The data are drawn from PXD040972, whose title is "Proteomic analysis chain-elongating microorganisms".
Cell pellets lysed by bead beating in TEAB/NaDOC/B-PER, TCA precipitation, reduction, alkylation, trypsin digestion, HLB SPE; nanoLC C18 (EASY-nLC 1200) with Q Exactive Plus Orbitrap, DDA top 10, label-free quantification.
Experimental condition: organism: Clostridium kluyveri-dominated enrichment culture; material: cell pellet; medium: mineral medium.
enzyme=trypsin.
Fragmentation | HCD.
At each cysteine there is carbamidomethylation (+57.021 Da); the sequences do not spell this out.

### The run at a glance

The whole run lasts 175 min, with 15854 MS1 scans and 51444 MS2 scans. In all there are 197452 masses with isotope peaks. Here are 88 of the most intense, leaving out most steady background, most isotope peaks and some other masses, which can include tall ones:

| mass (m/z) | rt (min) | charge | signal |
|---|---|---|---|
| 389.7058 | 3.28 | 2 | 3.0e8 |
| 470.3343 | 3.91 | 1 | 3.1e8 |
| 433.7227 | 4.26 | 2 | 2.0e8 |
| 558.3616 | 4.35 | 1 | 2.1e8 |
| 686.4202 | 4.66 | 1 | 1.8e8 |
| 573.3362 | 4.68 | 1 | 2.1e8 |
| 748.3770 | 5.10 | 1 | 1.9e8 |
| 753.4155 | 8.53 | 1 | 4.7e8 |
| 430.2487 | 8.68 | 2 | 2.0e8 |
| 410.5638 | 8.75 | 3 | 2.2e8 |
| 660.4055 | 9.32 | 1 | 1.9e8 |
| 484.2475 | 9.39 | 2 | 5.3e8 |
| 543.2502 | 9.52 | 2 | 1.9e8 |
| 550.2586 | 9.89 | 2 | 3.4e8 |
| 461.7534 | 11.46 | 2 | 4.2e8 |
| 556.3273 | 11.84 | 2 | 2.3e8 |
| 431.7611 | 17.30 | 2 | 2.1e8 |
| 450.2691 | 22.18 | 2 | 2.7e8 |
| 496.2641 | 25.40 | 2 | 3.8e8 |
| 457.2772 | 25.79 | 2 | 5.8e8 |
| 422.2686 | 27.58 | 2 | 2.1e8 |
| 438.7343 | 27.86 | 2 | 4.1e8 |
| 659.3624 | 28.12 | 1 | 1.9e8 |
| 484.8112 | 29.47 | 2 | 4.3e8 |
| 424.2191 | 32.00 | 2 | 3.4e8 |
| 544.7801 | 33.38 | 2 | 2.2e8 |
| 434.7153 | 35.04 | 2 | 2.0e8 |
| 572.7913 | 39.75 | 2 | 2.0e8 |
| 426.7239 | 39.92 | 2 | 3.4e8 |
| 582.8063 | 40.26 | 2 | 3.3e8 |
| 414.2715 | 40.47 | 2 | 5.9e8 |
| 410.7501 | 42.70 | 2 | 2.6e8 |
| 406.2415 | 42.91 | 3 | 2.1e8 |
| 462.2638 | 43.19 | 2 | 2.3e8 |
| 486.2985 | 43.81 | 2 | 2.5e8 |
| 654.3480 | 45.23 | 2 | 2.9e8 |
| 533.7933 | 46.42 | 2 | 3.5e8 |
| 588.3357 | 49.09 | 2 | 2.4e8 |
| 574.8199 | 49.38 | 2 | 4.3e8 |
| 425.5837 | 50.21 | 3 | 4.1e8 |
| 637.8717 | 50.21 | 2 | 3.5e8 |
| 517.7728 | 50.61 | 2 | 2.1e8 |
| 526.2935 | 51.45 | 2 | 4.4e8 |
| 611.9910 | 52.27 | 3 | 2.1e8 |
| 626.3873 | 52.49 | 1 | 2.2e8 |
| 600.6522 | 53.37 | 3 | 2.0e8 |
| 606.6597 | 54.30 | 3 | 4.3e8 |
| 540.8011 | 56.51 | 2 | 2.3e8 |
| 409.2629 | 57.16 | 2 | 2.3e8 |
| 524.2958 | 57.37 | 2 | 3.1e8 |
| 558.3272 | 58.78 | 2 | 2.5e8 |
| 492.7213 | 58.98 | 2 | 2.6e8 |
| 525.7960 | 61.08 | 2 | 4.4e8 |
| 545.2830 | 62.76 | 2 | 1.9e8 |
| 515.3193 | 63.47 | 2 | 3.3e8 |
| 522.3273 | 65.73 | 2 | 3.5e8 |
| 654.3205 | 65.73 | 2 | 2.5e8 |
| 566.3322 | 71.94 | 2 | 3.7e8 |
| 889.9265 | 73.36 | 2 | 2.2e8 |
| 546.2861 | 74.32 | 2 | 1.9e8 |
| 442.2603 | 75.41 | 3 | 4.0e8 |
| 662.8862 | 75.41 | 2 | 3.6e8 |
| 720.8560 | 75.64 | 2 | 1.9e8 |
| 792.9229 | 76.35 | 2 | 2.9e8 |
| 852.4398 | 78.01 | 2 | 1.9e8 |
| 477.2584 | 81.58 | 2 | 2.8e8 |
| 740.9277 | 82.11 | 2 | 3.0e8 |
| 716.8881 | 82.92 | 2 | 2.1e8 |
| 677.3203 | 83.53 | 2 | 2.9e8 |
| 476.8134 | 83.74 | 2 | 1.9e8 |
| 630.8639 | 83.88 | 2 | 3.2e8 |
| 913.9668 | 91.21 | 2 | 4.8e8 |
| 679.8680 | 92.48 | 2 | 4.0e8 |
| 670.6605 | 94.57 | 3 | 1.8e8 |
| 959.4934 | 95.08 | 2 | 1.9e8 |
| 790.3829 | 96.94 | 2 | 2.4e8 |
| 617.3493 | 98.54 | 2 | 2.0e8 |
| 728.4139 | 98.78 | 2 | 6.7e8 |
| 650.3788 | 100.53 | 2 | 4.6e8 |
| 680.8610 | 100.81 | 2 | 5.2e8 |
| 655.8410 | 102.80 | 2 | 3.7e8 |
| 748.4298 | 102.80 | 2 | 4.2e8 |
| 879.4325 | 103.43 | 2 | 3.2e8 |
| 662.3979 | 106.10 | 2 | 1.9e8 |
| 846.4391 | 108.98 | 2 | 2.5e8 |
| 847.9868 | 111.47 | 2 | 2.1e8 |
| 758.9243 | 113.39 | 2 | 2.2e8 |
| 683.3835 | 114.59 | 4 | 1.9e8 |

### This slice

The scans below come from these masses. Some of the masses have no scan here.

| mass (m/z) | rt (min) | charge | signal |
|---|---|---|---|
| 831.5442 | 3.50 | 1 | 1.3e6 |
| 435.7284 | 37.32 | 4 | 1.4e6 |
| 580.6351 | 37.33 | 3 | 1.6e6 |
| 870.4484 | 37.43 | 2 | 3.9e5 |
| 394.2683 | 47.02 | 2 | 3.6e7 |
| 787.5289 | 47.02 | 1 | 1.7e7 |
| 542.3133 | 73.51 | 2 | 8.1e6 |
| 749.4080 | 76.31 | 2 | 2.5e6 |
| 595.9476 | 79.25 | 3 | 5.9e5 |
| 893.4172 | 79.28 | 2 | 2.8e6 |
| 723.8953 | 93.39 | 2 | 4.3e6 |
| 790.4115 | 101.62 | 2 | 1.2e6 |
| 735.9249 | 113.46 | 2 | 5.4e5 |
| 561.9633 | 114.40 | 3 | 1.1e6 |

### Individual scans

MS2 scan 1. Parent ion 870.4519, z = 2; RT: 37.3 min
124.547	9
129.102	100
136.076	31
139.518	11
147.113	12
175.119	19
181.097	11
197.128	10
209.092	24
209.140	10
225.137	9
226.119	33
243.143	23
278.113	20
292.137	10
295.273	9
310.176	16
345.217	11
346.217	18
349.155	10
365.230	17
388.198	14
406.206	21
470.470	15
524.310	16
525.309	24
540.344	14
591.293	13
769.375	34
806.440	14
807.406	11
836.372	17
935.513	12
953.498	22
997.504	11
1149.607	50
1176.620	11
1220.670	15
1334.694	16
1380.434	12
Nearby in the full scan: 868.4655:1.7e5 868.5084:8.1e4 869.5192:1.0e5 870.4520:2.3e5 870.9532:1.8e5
Assignments: 147.113: y1, 310.176: y2, 769.375: y6, 953.498: y8, 1149.607: y10, 1220.670: y11, 1334.694: y12, 243.143: b2, 406.206: b3, 591.293: b5, 129.102: y1-18, 225.137: b2-18, 226.119: b2-17, 388.198: b3-18, 197.128: internal PV, 278.113: internal YN, 136.076: imm. Y
Putative peptide: NKYNAPVAISEKDYK, confident

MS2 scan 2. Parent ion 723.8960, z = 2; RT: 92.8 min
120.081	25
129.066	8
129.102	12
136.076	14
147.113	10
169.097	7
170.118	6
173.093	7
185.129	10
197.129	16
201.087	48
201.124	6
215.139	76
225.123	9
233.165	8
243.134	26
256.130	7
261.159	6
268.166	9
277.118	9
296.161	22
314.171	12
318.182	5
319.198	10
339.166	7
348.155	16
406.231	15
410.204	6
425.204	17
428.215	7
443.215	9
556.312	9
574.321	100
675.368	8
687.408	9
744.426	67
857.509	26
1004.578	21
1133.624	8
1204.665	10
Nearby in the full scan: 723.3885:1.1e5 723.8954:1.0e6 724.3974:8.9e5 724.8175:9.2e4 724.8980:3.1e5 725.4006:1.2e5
Assignments: 147.113: y1, 319.198: y3, 406.231: y4, 574.321: y6, 687.408: y7, 744.426: y8, 857.509: y9, 1004.578: y10, 1133.624: y11, 1204.665: y12, 243.134: b2, 314.171: b3, 443.215: b4, 129.102: y1-18, 201.124: y2-17, 556.312: y6-18, 225.123: b2-18, 296.161: b3-18, 425.204: b4-18, 215.139: a2, 169.097: internal PA, 173.093: internal TA, 185.129: internal IA, 201.087: internal AE, 233.165: internal FL-28, 256.130: internal PAS, 261.159: internal FL, 268.166: internal GLP, 277.118: internal EF, 318.182: internal FLG, 348.155: internal AEF, 428.215: internal PASTA, 120.081: imm. F
Putative peptide: EIAEFLGLPASTAK, confident

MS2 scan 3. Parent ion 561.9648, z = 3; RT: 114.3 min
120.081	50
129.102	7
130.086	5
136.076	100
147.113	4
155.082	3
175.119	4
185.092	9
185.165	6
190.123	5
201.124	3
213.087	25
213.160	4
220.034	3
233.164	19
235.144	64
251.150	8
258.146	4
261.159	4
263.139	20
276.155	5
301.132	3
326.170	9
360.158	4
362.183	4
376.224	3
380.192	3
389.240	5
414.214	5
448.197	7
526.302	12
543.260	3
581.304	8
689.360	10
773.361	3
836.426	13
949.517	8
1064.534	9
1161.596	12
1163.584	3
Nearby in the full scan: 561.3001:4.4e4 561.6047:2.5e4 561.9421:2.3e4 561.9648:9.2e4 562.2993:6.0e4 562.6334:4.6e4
Assignments: 147.113: y1, 276.155: y2, 389.240: y3, 526.302: y4, 689.360: y5, 836.426: y6, 949.517: y7, 1064.534: y8, 1161.596: y9, 581.304: y9^2, 263.139: b2, 376.224: b3, 129.102: y1-18, 130.086: y1-17, 258.146: y2-18, 235.144: a2, 185.092: internal PD-28, 185.165: internal VL-28, 213.087: internal PD, 213.160: internal VL, 233.164: internal LF-28, 251.150: internal HL, 261.159: internal LF, 301.132: internal YH, 326.170: internal PDI, 360.158: internal FPD, 362.183: internal HLE-18, 380.192: internal HLE, 414.214: internal YHL, 448.197: internal FYH, 543.260: internal YHLE, 773.361: internal PDIFYH, 120.081: imm. F, 136.076: imm. Y
Putative peptide: YVLFPDIFYHLEK, confident

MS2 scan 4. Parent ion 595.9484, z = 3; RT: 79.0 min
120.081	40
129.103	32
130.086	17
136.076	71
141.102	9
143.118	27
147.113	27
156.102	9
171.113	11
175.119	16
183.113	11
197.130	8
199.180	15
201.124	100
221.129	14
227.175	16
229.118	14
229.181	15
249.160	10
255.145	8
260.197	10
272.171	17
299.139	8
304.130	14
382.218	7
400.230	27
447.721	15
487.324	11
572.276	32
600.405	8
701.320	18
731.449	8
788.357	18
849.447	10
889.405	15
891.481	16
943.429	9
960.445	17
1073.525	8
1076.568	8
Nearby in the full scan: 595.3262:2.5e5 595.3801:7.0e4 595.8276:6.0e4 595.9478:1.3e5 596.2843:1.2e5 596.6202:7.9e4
Assignments: 175.119: y1, 272.171: y2, 400.230: y3, 572.276: y5, 701.320: y6, 788.357: y7, 889.405: y8, 960.445: y9, 1073.525: y10, 229.118: b2, 255.145: y2-17, 382.218: y3-18, 201.124: a2, 143.118: internal IG-28, 171.113: internal IG, 136.076: imm. Y
Putative peptide: DIGTYYLATSEGDQPR, confident

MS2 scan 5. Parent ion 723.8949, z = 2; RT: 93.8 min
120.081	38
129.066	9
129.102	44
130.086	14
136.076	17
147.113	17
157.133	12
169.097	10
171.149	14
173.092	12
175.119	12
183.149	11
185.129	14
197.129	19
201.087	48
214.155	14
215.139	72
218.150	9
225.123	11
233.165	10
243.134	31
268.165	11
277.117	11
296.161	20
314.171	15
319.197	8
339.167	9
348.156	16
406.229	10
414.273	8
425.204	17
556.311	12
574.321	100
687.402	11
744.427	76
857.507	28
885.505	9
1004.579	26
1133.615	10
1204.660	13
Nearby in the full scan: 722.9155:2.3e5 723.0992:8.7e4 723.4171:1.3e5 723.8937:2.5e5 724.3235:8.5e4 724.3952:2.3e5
The same precursor as scan 2. The peaks in common include scan 2's y4, y6, y7, y8, y9, y10, y11 and y12.
Assignments: 147.113: y1, 218.150: y2, 319.197: y3, 406.229: y4, 574.321: y6, 687.402: y7, 744.427: y8, 857.507: y9, 1004.579: y10, 1133.615: y11, 1204.660: y12, 243.134: b2, 314.171: b3, 129.102: y1-18, 130.086: y1-17, 556.311: y6-18, 225.123: b2-18, 296.161: b3-18, 425.204: b4-18, 215.139: a2, 157.133: internal IA-28, 169.097: internal PA, 173.092: internal TA, 185.129: internal IA, 201.087: internal AE, 268.165: internal GLP, 277.117: internal EF, 348.156: internal AEF, 120.081: imm. F
Putative peptide: EIAEFLGLPASTAK, confident

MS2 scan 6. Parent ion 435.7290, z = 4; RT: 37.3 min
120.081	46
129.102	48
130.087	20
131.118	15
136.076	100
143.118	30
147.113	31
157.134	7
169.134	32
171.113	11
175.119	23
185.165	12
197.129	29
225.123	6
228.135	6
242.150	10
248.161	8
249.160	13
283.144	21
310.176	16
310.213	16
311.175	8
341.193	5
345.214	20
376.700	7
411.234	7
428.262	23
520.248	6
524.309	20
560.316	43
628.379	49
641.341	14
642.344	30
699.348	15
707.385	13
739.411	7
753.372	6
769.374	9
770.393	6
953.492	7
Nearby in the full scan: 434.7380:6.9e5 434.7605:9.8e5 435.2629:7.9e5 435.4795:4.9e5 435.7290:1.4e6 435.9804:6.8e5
Same neutral mass as scan 1, in a different charge state and at about the same time. Recurring here: scan 1's y1, y2, y6 and y8.
Assignments: 147.113: y1, 310.176: y2, 769.374: y6, 953.492: y8, 520.248: b4, 129.102: y1-18, 130.087: y1-17, 136.076: imm. Y
Putative peptide: NKYNAPVAISEKDYK, probable

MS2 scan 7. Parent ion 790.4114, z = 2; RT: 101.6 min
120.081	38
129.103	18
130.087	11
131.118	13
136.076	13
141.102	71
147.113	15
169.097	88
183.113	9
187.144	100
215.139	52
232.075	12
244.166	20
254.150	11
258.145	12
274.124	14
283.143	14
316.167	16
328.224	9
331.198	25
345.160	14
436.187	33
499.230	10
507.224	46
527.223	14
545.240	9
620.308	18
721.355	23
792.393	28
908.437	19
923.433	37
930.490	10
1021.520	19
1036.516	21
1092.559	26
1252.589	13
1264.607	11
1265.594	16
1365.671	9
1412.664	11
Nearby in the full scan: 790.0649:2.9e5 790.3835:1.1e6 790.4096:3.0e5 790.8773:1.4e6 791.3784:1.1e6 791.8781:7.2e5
Assignments: 147.113: y1, 244.166: y2, 331.198: y3, 908.437: y8, 1092.559: y10, 1252.589: y11, 1365.671: y12, 215.139: b2, 328.224: b3, 129.103: y1-18, 130.087: y1-17, 187.144: a2, 345.160: internal LCA, 120.081: imm. F
Putative peptide: TILCALDFSEVSPK, probable

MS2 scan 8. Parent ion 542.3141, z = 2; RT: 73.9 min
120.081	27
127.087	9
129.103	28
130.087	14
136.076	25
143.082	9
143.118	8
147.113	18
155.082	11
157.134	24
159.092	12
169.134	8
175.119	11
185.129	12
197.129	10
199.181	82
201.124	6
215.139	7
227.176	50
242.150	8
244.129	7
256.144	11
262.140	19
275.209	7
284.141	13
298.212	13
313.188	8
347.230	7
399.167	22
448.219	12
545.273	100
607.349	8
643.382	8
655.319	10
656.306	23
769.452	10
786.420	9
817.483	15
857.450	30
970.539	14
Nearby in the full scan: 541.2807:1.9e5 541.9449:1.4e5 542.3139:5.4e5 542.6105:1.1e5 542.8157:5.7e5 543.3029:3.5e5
Assignments: 147.113: y1, 262.140: y2, 448.219: y3, 545.273: y4, 786.420: y6, 857.450: y7, 970.539: y8, 227.176: b2, 298.212: b3, 129.103: y1-18, 130.087: y1-17, 244.129: y2-18, 655.319: y5-18, 656.306: y5-17, 199.181: a2, 157.134: internal LA-28, 185.129: internal LA, 242.150: internal IQ, 256.144: internal PW-28, 284.141: internal PW, 313.188: internal AIQ, 399.167: internal PWD, 159.092: imm. W
Putative peptide: ILAIQPWDK, confident

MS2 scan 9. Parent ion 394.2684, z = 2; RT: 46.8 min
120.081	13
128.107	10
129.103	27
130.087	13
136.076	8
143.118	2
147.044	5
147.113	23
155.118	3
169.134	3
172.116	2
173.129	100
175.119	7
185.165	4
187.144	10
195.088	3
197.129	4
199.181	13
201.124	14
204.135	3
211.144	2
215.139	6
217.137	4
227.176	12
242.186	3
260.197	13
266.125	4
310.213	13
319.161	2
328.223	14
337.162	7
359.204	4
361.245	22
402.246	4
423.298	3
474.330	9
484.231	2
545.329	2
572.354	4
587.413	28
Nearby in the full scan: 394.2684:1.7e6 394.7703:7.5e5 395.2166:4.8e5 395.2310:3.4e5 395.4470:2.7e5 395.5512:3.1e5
Assignments: 147.113: y1, 260.197: y2, 361.245: y3, 474.330: y4, 587.413: y5, 201.124: b2, 129.103: y1-18, 130.087: y1-17, 242.186: y2-18, 173.129: a2, 187.144: internal IT-28, 197.129: internal IT-18, 199.181: internal LI-28, 215.139: internal IT, 227.176: internal LI, 310.213: internal LIT-18, 328.223: internal LIT
Putative peptide: TVLITLK, probable

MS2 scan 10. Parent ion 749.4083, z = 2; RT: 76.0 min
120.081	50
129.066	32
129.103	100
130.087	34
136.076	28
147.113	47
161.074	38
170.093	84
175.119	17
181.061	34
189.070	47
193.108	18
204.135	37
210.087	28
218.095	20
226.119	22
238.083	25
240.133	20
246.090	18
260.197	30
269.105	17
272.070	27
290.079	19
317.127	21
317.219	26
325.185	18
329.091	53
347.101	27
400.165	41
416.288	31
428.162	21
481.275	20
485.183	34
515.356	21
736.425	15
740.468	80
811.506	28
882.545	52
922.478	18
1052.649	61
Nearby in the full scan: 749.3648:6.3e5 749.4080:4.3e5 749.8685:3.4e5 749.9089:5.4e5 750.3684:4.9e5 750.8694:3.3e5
Assignments: 147.113: y1, 260.197: y2, 416.288: y4, 515.356: y5, 740.468: y7, 811.506: y8, 882.545: y9, 1052.649: y11, 290.079: b2, 347.101: b3, 129.103: y1-18, 130.087: y1-17, 272.070: b2-18, 329.091: b3-18, 428.162: b4-18, 485.183: b5-18, 226.119: internal PQ, 240.133: internal AAP, 317.127: internal CGV, 325.185: internal PQV, 481.275: internal PQVGV
Putative peptide: ECGVGLAAPQVGVLK, confident

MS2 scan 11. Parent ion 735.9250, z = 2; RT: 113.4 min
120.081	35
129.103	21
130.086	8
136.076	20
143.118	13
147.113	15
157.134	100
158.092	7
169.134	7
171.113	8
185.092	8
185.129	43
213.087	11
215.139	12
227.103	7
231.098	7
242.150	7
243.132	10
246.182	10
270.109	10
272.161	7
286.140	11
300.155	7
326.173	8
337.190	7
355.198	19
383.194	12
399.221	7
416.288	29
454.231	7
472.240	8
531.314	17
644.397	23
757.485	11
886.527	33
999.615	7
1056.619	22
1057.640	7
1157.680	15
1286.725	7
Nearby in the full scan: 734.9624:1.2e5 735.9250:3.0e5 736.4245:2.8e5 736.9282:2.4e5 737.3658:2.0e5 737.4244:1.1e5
Assignments: 147.113: y1, 246.182: y2, 416.288: y4, 531.314: y5, 644.397: y6, 757.485: y7, 886.527: y8, 999.615: y9, 1157.680: y11, 1286.725: y12, 185.129: b2, 472.240: b5, 129.103: y1-18, 130.086: y1-17, 454.231: b5-18, 157.134: a2, 143.118: internal GI-28, 171.113: internal GI, 213.087: internal ET-18, 215.139: internal IE-28, 231.098: internal ET, 243.132: internal IE, 272.161: internal TGI, 286.140: internal IDG, 300.155: internal GIE
Putative peptide: AIETGIEIIDGLVK, confident

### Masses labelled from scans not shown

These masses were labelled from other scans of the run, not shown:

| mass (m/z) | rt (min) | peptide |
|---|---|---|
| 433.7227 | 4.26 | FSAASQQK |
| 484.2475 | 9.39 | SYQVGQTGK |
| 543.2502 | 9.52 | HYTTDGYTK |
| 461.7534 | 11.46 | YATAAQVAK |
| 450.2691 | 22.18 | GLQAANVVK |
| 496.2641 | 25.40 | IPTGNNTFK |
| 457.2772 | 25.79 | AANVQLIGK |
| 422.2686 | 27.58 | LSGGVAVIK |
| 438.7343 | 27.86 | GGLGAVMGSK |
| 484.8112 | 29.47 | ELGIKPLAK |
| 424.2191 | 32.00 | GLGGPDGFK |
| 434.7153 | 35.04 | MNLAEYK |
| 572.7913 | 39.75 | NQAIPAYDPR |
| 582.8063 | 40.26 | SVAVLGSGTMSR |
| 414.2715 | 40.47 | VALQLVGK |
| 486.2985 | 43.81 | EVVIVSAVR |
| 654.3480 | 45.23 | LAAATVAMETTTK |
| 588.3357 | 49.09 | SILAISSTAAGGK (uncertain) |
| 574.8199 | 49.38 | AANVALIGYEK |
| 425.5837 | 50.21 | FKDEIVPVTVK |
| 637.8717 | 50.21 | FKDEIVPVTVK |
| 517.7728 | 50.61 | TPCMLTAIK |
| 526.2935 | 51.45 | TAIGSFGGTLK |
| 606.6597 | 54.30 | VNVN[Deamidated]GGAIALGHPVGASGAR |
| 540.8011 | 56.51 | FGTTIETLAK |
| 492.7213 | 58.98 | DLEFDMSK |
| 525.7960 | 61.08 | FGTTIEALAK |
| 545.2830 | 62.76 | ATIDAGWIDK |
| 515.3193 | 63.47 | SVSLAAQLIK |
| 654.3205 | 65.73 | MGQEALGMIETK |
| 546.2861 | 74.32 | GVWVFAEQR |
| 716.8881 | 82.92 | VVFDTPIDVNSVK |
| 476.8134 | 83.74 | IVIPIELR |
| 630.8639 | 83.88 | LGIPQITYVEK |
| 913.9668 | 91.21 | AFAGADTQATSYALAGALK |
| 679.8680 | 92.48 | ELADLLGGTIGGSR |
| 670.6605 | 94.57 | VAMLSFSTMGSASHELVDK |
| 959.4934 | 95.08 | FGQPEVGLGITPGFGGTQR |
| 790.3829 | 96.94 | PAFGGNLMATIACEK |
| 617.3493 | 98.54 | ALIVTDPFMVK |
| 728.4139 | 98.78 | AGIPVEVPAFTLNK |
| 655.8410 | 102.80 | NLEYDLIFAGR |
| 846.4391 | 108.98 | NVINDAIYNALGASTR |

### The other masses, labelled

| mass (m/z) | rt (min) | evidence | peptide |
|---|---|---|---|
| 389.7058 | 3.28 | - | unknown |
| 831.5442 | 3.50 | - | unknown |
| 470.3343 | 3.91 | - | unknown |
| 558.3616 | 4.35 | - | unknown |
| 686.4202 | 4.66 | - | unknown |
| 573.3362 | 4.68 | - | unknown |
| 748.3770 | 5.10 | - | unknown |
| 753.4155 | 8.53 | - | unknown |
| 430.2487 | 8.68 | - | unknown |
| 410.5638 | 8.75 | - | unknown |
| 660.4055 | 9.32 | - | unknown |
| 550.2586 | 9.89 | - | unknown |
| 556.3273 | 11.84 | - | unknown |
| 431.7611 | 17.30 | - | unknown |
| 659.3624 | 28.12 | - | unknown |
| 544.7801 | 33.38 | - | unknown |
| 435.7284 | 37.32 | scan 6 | NKYNAPVAISEKDYK |
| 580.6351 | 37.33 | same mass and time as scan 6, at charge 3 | NKYNAPVAISEKDYK |
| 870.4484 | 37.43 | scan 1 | NKYNAPVAISEKDYK |
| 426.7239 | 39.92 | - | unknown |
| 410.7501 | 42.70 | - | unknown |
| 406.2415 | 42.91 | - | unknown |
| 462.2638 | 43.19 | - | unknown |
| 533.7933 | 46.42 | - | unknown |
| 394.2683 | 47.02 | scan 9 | TVLITLK |
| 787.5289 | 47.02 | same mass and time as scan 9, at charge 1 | TVLITLK |
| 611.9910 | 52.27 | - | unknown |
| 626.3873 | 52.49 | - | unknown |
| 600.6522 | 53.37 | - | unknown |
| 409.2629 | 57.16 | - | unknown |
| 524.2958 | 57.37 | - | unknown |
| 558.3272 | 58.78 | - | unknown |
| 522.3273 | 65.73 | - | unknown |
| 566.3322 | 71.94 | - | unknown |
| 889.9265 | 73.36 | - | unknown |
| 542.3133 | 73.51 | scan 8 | ILAIQPWDK |
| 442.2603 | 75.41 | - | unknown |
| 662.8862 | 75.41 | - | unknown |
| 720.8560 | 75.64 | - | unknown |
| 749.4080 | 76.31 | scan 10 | ECGVGLAAPQVGVLK |
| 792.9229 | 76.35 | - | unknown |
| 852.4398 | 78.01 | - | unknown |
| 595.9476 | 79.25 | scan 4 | DIGTYYLATSEGDQPR |
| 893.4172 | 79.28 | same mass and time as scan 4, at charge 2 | DIGTYYLATSEGDQPR |
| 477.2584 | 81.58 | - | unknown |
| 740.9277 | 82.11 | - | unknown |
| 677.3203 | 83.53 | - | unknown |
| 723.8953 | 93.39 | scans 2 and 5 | EIAEFLGLPASTAK |
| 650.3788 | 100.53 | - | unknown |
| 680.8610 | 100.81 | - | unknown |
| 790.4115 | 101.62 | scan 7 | TILCALDFSEVSPK |
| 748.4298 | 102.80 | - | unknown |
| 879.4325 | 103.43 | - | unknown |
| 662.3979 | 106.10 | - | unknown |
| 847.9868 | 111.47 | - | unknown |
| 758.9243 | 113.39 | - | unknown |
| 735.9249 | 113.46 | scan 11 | AIETGIEIIDGLVK |
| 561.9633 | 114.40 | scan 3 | YVLFPDIFYHLEK |
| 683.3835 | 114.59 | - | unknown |